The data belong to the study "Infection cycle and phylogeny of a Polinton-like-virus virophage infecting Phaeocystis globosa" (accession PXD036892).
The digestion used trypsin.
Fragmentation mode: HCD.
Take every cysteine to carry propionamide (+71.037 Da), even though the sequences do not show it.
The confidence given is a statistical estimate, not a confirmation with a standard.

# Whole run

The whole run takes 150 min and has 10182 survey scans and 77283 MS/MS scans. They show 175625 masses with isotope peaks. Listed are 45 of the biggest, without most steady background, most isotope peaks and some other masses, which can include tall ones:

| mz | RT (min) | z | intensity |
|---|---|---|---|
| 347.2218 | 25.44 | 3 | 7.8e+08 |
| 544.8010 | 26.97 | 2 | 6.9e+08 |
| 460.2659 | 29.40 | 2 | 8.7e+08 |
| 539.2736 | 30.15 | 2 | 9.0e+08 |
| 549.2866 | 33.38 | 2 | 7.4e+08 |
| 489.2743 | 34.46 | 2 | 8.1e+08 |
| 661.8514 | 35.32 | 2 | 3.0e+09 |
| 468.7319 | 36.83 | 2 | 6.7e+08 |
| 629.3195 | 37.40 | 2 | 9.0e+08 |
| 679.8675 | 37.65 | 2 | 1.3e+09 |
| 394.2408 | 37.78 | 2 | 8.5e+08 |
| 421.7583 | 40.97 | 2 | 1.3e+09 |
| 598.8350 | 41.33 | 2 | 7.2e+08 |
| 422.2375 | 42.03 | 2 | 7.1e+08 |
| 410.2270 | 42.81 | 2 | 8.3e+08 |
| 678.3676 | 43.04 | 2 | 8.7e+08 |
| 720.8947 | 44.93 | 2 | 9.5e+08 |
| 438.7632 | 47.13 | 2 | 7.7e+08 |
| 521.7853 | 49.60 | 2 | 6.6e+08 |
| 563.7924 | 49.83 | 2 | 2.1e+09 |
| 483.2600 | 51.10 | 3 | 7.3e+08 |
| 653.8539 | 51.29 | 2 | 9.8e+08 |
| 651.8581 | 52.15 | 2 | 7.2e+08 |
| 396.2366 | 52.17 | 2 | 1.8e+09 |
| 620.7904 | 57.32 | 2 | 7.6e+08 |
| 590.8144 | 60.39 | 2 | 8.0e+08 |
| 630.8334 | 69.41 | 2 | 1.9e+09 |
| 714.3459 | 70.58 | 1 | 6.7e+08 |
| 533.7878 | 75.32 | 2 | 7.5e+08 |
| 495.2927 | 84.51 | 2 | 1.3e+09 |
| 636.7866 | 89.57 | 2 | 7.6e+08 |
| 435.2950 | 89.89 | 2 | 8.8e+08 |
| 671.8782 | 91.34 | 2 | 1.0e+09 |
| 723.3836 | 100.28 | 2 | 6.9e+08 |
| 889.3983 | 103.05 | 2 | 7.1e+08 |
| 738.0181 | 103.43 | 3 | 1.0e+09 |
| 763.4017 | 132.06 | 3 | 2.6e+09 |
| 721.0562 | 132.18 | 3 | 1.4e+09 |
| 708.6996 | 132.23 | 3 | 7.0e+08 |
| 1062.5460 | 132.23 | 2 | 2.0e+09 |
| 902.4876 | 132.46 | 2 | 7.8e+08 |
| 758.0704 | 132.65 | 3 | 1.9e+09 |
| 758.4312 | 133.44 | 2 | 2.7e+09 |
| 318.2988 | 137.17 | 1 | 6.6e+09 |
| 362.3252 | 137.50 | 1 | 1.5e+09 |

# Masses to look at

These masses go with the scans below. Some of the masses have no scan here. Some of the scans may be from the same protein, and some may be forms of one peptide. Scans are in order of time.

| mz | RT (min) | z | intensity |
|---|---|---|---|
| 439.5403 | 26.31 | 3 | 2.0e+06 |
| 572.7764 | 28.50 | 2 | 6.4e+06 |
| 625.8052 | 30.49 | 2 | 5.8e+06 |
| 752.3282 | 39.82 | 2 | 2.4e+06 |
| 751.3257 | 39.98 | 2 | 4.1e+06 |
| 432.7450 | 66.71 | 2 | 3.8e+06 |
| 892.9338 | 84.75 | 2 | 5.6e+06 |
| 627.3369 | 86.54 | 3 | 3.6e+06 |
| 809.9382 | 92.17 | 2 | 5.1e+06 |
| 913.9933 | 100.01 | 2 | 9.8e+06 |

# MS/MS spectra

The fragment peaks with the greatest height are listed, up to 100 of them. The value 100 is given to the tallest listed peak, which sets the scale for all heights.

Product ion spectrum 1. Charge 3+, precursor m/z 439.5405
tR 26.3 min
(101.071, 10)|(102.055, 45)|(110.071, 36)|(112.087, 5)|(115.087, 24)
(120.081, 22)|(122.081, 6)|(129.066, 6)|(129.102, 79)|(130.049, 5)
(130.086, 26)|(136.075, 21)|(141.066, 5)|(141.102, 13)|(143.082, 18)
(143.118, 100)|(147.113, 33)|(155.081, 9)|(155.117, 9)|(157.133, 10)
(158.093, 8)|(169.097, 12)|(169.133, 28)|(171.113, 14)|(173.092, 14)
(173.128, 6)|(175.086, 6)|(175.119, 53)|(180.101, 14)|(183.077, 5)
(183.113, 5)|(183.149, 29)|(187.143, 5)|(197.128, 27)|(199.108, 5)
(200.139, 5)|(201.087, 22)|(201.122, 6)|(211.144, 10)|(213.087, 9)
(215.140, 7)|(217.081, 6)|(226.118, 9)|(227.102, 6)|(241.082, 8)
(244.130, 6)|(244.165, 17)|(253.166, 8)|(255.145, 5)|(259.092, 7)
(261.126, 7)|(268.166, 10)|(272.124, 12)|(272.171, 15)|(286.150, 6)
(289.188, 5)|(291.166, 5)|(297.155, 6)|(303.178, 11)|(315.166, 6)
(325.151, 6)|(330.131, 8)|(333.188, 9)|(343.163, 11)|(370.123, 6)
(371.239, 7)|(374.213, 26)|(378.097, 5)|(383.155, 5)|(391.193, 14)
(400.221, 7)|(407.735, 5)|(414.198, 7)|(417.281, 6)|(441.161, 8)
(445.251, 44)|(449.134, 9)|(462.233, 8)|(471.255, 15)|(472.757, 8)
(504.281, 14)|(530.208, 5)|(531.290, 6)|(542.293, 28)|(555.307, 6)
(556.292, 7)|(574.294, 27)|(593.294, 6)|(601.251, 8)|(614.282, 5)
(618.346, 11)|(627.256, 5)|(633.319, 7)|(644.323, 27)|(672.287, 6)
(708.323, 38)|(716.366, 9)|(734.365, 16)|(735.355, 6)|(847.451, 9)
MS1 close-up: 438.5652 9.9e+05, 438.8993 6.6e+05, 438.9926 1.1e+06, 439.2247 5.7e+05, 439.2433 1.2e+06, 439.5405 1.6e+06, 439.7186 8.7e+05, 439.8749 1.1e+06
Annotated peaks: -
Candidate sequences: not identified

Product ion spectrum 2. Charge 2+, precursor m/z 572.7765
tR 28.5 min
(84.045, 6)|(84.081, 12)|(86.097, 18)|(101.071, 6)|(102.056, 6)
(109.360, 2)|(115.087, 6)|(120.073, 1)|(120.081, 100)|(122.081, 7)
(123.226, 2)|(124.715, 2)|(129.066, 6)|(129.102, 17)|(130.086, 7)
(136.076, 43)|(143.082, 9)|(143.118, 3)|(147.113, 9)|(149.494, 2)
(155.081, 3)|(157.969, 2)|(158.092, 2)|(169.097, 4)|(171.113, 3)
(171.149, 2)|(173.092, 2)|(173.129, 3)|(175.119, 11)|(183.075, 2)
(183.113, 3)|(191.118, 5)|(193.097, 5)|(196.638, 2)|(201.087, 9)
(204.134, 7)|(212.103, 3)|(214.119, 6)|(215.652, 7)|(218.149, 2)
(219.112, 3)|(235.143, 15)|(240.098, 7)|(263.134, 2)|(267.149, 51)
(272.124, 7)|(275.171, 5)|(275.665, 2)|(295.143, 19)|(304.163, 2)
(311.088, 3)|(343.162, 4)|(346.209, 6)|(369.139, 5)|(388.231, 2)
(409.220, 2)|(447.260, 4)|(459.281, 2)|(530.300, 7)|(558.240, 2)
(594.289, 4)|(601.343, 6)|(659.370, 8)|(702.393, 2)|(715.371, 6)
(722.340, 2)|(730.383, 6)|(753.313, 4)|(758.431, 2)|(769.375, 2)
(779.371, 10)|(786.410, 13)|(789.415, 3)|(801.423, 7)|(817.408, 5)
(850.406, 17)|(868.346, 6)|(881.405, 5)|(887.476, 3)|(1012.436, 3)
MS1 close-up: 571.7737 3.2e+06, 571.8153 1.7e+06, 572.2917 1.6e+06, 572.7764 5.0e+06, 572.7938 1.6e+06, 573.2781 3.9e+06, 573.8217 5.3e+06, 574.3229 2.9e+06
Annotated peaks:
m/z 147.11: y1 +K
m/z 204.13: y2 +G
m/z 275.17: y3 +A
m/z 346.21: y4 +A
m/z 447.26: y5 +T
m/z 594.29: y6 +M(ox)
m/z 779.37: y8 +GQ
m/z 850.41: y9 +A
m/z 295.14: b2 +FF
m/z 129.10: y1-H2O
m/z 130.09: y1-NH3
m/z 715.37: y8-CH4SO
m/z 786.41: y9-CH4SO
m/z 267.15: a2
m/z 84.05: imm. Q-NH3
m/z 84.08: imm. K-NH3
m/z 101.07: imm. Q
m/z 120.08: imm. F
Candidate sequences:
1) FFAGQM(ox)TAAGK: 99%
Source protein: proton-translocating NAD(P)(+) transhydrogenase (PANT1444_LOCUS2863, A0A7S0E2C6, Phaeocystis antarctica)

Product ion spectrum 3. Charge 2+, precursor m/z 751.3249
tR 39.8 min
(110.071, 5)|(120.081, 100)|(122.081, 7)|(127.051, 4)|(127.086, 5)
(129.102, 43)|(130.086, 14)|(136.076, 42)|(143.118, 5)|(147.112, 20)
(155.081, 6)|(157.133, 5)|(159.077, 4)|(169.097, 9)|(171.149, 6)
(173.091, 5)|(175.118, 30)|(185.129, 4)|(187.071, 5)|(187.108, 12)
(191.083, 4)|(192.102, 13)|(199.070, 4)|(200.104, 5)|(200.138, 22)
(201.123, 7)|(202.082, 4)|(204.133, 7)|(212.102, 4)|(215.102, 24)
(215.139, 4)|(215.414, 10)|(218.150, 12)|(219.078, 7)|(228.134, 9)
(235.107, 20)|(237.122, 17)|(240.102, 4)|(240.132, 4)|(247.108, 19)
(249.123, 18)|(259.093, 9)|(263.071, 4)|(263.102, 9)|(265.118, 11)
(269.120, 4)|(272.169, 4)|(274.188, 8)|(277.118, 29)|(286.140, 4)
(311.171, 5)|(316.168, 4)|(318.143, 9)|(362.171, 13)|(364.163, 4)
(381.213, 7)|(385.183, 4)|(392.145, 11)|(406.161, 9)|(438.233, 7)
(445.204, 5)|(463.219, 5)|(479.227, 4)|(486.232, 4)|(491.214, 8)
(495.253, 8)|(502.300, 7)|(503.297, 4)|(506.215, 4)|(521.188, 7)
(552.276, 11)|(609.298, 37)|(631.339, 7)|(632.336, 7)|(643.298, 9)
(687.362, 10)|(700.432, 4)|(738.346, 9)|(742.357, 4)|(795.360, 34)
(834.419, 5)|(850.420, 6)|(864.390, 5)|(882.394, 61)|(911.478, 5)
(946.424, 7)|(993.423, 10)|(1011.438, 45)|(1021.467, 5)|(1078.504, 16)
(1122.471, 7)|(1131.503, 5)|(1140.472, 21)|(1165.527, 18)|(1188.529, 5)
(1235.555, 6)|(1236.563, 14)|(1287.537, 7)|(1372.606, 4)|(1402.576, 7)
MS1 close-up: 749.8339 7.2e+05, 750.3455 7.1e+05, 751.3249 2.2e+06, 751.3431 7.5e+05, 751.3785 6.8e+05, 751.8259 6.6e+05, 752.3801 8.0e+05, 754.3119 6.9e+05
Annotated peaks:
m/z 147.11: y1 +K
m/z 218.15: y2 +A
m/z 381.21: y3 +Y
m/z 438.23: y4 +G
m/z 495.25: y5 +G
m/z 552.28: y6 +G
m/z 609.30: y7 +G
m/z 738.35: y8 +E
m/z 795.36: y9 +G
m/z 882.39: y10 +S
m/z 1011.44: y11 +E
m/z 506.22: y11^2+
m/z 1140.47: y12 +E
m/z 1287.54: y13 +F
m/z 1402.58: y14 +D
m/z 215.10: b2 +VD
m/z 362.17: b3 +F
m/z 491.21: b4 +E
m/z 129.10: y1-H2O
m/z 130.09: y1-NH3
m/z 200.14: y2-H2O
m/z 201.12: y2-NH3
m/z 864.39: y10-H2O
m/z 993.42: y11-H2O
m/z 1122.47: y12-H2O
m/z 187.11: a2
m/z 463.22: a4
m/z 159.08: internal GE-CO
m/z 187.07: internal GE
m/z 235.11: internal YA
m/z 249.12: internal FE-CO
m/z 259.09: internal EE
m/z 263.10: internal DF
m/z 277.12: internal FE
m/z 392.15: internal DFE
m/z 406.16: internal FEE
m/z 521.19: internal DFEE
m/z 120.08: imm. F
m/z 136.08: imm. Y
Candidate sequences:
1) VDFEESGEGGGGYAK: 99%
Source protein: proton-translocating NAD(P)(+) transhydrogenase (PANT1444_LOCUS2863, A0A7S0E2C6, Phaeocystis antarctica)

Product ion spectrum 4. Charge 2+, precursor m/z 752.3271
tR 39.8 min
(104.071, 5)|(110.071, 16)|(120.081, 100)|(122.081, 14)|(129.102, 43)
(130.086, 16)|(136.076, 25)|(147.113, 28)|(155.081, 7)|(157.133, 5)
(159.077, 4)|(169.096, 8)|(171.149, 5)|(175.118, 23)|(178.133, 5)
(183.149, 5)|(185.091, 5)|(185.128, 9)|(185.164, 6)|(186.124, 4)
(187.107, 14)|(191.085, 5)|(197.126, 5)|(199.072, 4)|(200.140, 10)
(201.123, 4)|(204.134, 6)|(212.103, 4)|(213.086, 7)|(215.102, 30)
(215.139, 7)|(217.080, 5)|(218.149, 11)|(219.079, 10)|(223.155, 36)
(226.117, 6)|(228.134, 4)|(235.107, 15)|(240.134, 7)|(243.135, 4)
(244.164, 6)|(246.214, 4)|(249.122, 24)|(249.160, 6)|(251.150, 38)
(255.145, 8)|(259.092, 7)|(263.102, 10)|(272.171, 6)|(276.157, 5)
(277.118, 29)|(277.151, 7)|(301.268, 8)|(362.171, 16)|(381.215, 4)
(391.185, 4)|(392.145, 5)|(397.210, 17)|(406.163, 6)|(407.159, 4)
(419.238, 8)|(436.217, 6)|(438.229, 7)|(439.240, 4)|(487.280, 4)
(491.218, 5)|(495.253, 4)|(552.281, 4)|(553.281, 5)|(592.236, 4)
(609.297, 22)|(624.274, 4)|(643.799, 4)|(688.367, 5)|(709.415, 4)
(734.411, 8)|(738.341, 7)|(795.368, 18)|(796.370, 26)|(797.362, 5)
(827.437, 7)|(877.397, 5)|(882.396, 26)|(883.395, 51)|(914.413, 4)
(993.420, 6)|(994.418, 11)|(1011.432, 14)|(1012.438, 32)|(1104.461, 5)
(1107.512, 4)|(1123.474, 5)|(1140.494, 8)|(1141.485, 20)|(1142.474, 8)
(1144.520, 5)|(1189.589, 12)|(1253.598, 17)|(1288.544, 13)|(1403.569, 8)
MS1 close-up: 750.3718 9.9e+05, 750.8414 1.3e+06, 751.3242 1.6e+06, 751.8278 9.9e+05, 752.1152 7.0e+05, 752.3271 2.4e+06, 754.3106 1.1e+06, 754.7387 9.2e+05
Annotated peaks:
m/z 147.11: y1 +K
m/z 218.15: y2 +A
m/z 381.22: y3 +Y
m/z 438.23: y4 +G
m/z 495.25: y5 +G
m/z 552.28: y6 +G
m/z 609.30: y7 +G
m/z 738.34: y8 +E
m/z 795.37: y9 +G
m/z 882.40: y10 +S
m/z 1011.43: y11 +E
m/z 1140.49: y12 +E
m/z 215.10: b2 +VD
m/z 362.17: b3 +F
m/z 491.22: b4 +E
m/z 129.10: y1-H2O
m/z 130.09: y1-NH3
m/z 200.14: y2-H2O
m/z 201.12: y2-NH3
m/z 993.42: y11-H2O
m/z 994.42: y11-NH3
m/z 1123.47: y12-NH3
m/z 187.11: a2
m/z 392.15: internal DFE
m/z 406.16: internal FEE
m/z 120.08: imm. F
m/z 136.08: imm. Y
m/z 553.28: y6 isotope
m/z 796.37: y9 isotope
m/z 883.40: y10 isotope
m/z 1012.44: y11 isotope
Candidate sequences:
1) VDFEESGEGGGGYAK via the M+2 peak: 99%
Source protein: proton-translocating NAD(P)(+) transhydrogenase (PANT1444_LOCUS2863, A0A7S0E2C6, Phaeocystis antarctica)

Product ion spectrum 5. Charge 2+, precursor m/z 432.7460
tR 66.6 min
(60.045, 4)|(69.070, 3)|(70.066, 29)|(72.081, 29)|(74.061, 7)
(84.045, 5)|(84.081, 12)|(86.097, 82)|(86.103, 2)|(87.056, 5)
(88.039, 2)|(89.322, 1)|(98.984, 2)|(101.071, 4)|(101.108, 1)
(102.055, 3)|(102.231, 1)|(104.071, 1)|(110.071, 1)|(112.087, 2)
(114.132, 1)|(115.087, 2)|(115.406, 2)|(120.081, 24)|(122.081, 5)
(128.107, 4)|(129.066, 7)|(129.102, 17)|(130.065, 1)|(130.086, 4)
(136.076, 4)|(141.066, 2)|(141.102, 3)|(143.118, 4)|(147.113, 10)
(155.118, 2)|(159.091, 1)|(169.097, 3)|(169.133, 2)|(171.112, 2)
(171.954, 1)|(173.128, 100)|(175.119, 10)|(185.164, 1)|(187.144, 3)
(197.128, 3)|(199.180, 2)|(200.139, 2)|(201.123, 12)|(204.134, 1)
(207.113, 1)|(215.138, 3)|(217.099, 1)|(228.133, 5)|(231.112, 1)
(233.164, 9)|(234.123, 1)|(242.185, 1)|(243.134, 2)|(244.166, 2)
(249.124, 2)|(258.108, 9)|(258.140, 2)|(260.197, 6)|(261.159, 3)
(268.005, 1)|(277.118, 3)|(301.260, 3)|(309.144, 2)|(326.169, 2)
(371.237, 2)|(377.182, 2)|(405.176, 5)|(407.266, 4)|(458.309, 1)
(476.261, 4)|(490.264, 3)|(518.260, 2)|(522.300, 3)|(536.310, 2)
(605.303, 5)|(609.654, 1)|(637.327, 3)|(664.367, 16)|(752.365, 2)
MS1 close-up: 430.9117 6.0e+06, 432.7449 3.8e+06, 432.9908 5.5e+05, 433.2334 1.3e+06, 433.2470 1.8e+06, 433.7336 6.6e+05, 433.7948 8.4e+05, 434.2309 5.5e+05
Annotated peaks:
m/z 147.11: y1 +K
m/z 260.20: y2 +L
m/z 407.27: y3 +F
m/z 536.31: y4 +E
m/z 664.37: y6 +GA
m/z 201.12: b2 +SL
m/z 129.10: y1-H2O
m/z 130.09: y1-NH3
m/z 242.19: y2-H2O
m/z 60.05: a1
m/z 173.13: a2
m/z 101.07: internal GA-CO
m/z 129.07: internal GA
m/z 143.12: internal LG-CO
m/z 171.11: internal LG
m/z 233.16: internal FL-CO
m/z 249.12: internal EF-CO
m/z 258.11: internal GAE
m/z 261.16: internal FL
m/z 277.12: internal EF
m/z 405.18: internal GAEF
m/z 84.05: imm. E-H2O
m/z 84.08: imm. K-NH3
m/z 86.10: imm. L/I
m/z 101.11: imm. K
m/z 102.06: imm. E
m/z 120.08: imm. F
Candidate sequences:
1) SLGAEFLK: 99%
Source protein: proton-translocating NAD(P)(+) transhydrogenase (PANT1444_LOCUS2863, A0A7S0E2C6, Phaeocystis antarctica)

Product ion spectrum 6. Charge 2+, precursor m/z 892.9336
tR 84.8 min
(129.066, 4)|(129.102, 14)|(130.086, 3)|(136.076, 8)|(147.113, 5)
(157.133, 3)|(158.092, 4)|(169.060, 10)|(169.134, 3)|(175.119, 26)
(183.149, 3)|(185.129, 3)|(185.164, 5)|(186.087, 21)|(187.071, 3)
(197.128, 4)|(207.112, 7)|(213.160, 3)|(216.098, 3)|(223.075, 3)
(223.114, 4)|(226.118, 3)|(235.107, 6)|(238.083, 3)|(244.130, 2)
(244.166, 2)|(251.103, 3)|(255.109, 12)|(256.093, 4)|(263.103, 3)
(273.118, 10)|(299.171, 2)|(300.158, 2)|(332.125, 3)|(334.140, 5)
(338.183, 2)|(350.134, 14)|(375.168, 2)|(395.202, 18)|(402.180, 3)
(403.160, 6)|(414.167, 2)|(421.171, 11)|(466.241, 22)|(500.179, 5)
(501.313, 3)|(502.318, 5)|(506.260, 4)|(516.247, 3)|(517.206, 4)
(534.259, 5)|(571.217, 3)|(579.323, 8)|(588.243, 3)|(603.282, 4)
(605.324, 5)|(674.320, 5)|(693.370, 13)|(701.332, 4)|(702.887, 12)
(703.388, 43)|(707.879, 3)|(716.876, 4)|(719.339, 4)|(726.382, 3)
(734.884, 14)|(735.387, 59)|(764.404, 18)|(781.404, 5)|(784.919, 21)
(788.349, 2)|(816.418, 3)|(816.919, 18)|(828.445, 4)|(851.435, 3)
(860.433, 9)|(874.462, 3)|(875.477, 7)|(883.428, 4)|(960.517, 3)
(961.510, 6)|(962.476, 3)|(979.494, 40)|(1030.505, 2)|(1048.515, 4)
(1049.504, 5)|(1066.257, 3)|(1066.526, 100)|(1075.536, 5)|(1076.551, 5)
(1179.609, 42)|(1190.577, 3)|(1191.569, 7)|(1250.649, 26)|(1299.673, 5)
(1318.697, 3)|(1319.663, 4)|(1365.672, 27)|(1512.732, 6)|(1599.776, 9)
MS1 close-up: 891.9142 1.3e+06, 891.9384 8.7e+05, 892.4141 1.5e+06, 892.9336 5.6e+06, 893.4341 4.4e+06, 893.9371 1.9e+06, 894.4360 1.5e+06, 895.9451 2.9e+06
Annotated peaks:
m/z 175.12: y1 +R
m/z 338.18: y2 +Y
m/z 395.20: y3 +G
m/z 466.24: y4 +A
m/z 579.32: y5 +I
m/z 693.37: y6 +N
m/z 764.40: y7 +A
m/z 979.49: y9 +SQ
m/z 1066.53: y10 +S
m/z 1179.61: y11 +L
m/z 1250.65: y12 +A
m/z 1365.67: y13 +D
m/z 1512.73: y14 +F
m/z 1599.78: y15 +S
m/z 186.09: b2 +GQ
m/z 273.12: b3 +S
m/z 719.34: b7
m/z 962.48: y9-NH3
m/z 1048.52: y10-H2O
m/z 1049.50: y10-NH3
m/z 169.06: b2-NH3
m/z 255.11: b3-H2O
m/z 256.09: b3-NH3
m/z 402.18: b4-H2O
m/z 403.16: b4-NH3
m/z 517.21: b5-H2O
m/z 588.24: b6-H2O
m/z 701.33: b7-H2O
m/z 788.35: b8-H2O
m/z 158.09: a2
m/z 129.07: internal AG
m/z 157.13: internal AL-CO
m/z 185.13: internal AL
m/z 187.07: internal DA
m/z 207.11: internal SF-CO
m/z 216.10: internal QS
m/z 235.11: internal SF
m/z 263.10: internal FD
m/z 299.17: internal ANI
m/z 332.13: internal SFD-H2O
m/z 334.14: internal FDA
m/z 350.13: internal SFD
m/z 421.17: internal SFDA
m/z 136.08: imm. Y
Candidate sequences:
1) GQSFDALSSQANIAGYR: 99%
Source protein: proton-translocating NAD(P)(+) transhydrogenase (PANT1444_LOCUS2863, A0A7S0E2C6, Phaeocystis antarctica)

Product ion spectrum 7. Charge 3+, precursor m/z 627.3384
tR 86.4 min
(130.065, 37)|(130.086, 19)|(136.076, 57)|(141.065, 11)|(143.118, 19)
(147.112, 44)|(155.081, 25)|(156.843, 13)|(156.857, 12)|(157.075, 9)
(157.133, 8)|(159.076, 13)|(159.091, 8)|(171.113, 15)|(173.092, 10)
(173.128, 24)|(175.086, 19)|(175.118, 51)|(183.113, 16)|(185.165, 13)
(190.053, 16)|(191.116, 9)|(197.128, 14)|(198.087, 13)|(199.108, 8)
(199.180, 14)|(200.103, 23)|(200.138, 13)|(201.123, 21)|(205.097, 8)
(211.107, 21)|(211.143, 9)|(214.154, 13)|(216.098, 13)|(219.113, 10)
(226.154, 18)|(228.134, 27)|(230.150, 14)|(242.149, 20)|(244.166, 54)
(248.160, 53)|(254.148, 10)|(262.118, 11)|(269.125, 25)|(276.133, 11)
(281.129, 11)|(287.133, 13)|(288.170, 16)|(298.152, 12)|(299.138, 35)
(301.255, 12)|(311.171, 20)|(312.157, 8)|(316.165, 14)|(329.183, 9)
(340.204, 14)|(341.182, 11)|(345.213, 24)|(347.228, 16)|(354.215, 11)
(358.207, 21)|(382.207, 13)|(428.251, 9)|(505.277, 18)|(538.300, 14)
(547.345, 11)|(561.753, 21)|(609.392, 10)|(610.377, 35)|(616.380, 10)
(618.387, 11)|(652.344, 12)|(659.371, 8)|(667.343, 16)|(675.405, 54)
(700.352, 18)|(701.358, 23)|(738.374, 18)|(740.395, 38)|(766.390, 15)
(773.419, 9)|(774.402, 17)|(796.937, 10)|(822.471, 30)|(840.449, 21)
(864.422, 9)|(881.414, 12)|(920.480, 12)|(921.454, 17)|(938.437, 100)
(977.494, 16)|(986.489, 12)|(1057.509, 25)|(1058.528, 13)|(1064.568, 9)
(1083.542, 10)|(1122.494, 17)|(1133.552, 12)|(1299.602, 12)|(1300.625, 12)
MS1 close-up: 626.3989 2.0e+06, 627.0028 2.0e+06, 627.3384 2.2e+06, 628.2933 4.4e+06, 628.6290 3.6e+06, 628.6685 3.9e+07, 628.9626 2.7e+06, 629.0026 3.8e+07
Annotated peaks:
m/z 147.11: y1 +K
m/z 248.16: y2 +T
m/z 347.23: y3 +V
m/z 547.35: y5 +SL
m/z 618.39: y6 +A
m/z 675.41: y7 +G
m/z 822.47: y8 +F
m/z 740.40: y14^2+
m/z 796.94: y15^2+ +I
m/z 840.45: y16^2+ +S
m/z 200.10: b3 +AGA
m/z 287.13: b4 +S
m/z 986.49: b10
m/z 130.09: y1-NH3
m/z 230.15: y2-H2O
m/z 269.13: b4-H2O
m/z 382.21: b5-H2O
m/z 198.09: internal GAS-H2O
m/z 216.10: internal GAS
m/z 276.13: internal AFG
m/z 329.18: internal GASI
Candidate sequences:
1) AGASIVDRDTAFGASLVTK via the M+1 peak: 99%
Source protein: proton-translocating NAD(P)(+) transhydrogenase (PANT1444_LOCUS2863, A0A7S0E2C6, Phaeocystis antarctica)

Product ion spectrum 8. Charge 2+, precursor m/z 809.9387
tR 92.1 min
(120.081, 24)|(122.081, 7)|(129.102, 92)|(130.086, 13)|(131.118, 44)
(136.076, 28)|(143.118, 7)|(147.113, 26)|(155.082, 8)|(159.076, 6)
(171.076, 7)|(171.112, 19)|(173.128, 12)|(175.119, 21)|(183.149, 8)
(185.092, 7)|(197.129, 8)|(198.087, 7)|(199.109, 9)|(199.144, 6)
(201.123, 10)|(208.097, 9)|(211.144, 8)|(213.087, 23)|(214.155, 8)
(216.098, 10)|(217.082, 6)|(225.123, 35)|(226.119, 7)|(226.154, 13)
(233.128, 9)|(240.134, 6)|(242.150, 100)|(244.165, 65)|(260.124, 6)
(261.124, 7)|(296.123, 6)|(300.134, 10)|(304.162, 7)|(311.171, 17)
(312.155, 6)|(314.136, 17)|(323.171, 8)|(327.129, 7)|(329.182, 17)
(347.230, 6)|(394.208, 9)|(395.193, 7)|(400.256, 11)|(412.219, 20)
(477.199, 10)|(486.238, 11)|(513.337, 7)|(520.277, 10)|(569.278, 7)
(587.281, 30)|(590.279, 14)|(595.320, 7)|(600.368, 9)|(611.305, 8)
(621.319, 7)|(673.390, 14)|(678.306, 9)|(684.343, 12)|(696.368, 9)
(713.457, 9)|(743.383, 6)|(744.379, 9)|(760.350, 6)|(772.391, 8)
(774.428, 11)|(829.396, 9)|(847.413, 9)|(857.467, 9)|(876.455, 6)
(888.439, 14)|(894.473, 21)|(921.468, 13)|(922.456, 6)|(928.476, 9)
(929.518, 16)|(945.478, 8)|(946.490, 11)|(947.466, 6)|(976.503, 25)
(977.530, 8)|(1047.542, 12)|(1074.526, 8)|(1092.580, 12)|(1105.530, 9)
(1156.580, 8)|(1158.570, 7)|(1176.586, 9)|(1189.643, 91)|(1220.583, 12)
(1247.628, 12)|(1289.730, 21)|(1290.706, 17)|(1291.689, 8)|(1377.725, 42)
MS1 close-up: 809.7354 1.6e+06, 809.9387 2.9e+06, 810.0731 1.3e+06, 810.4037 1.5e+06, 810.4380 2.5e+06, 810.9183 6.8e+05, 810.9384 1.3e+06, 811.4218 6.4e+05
Annotated peaks:
m/z 147.11: y1 +K
m/z 244.17: y2 +P
m/z 400.26: y4 +GV
m/z 513.34: y5 +I
m/z 600.37: y6 +S
m/z 713.46: y7 +L
m/z 929.52: y9 +SE
m/z 1092.58: y10 +Y
m/z 1189.64: y11 +P
m/z 595.32: y11^2+
m/z 1290.71: y12 +T
m/z 1377.73: y13 +S
m/z 242.15: b2 +LQ
m/z 329.18: b3 +S
m/z 129.10: y1-H2O
m/z 130.09: y1-NH3
m/z 226.15: y2-H2O
m/z 744.38: y14-H2O^2+
m/z 225.12: b2-NH3
m/z 311.17: b3-H2O
m/z 312.16: b3-NH3
m/z 412.22: b4-H2O
m/z 760.35: b7-NH3
m/z 214.16: a2
m/z 477.20: internal PYSE
m/z 590.28: internal PYSEL
m/z 136.08: imm. Y
Candidate sequences:
1) LQSTPYSELSIGVPK: 99%
Source protein: proton-translocating NAD(P)(+) transhydrogenase (PANT1444_LOCUS2863, A0A7S0E2C6, Phaeocystis antarctica)

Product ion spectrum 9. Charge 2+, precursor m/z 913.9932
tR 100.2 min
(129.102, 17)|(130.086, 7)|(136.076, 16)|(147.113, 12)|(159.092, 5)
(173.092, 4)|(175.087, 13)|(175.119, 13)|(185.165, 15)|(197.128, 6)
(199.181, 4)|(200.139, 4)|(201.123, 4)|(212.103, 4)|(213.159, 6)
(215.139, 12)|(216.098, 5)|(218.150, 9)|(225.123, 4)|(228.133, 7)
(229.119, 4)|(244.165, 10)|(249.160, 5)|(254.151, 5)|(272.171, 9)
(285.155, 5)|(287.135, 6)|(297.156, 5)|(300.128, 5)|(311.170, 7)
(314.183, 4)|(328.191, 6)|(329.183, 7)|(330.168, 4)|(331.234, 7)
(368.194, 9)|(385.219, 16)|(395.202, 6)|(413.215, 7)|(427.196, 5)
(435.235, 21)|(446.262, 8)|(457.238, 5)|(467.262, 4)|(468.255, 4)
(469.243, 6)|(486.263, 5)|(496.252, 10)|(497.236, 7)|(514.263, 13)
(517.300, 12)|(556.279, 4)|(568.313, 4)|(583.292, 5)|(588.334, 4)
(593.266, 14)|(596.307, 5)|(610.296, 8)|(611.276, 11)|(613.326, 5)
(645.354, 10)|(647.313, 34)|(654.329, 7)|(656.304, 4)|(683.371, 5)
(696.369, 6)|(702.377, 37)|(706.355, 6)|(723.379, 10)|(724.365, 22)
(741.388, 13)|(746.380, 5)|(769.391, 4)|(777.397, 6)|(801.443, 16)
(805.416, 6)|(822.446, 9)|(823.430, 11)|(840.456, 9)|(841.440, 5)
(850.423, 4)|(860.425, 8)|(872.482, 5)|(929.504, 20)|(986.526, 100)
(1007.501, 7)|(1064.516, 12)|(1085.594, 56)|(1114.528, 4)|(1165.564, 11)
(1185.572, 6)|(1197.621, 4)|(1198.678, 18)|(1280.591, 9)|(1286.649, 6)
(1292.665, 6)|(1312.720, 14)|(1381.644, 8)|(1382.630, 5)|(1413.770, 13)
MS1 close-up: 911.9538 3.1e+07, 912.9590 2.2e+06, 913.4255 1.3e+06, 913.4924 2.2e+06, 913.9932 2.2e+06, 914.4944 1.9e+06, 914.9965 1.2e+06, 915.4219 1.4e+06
Annotated peaks:
m/z 147.11: y1 +K
m/z 218.15: y2 +A
m/z 331.23: y3 +L
m/z 446.26: y4 +D
m/z 517.30: y5 +A
m/z 645.35: y6 +Q
m/z 872.48: y8 +NL
m/z 216.10: b2 +TN
m/z 329.18: b3 +L
m/z 457.24: b4 +Q
m/z 741.39: b6 +RQ
m/z 840.46: b7 +V
m/z 805.42: b14^2+
m/z 129.10: y1-H2O
m/z 130.09: y1-NH3
m/z 200.14: y2-H2O
m/z 201.12: y2-NH3
m/z 1197.62: y11-NH3
m/z 311.17: b3-H2O
m/z 596.31: b5-NH3
m/z 723.38: b6-H2O
m/z 724.37: b6-NH3
m/z 822.45: b7-H2O
m/z 823.43: b7-NH3
m/z 469.24: b8-H2O^2+
m/z 583.29: b10-NH3^2+
m/z 1292.67: b11-H2O
Candidate sequences:
1) TNLQRQVDNLQADLAK: 98%
Source protein: Uncharacterized protein (PANT1444_LOCUS17960, A0A7S0NC65, Phaeocystis antarctica)

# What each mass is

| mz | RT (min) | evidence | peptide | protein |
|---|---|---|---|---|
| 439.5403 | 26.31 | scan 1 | unlabelled | - |
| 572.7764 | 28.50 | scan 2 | FFAGQM(ox)TAAGK | proton-translocating NAD(P)(+) transhydrogenase (A0A7S0E2C6) |
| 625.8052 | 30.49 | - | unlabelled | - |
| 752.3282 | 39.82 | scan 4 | VDFEESGEGGGGYAK via the M+2 peak | proton-translocating NAD(P)(+) transhydrogenase (A0A7S0E2C6) |
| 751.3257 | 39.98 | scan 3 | VDFEESGEGGGGYAK | proton-translocating NAD(P)(+) transhydrogenase (A0A7S0E2C6) |
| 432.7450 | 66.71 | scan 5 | SLGAEFLK | proton-translocating NAD(P)(+) transhydrogenase (A0A7S0E2C6) |
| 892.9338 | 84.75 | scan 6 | GQSFDALSSQANIAGYR | proton-translocating NAD(P)(+) transhydrogenase (A0A7S0E2C6) |
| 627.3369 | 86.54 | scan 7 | AGASIVDRDTAFGASLVTK via the M+1 peak | proton-translocating NAD(P)(+) transhydrogenase (A0A7S0E2C6) |
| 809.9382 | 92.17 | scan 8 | LQSTPYSELSIGVPK | proton-translocating NAD(P)(+) transhydrogenase (A0A7S0E2C6) |
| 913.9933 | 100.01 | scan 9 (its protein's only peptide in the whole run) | TNLQRQVDNLQADLAK | Uncharacterized protein (A0A7S0NC65) (rests on one peptide) |

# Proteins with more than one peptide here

- Scans 2, 3, 4, 5, 6, 7 and 8: 6 peptides of proton-translocating NAD(P)(+) transhydrogenase (PANT1444_LOCUS2863, A0A7S0E2C6, Phaeocystis antarctica). These scans cover residues 31-45, 91-109, 162-178, 190-200 and 244-266 of its 298 residues.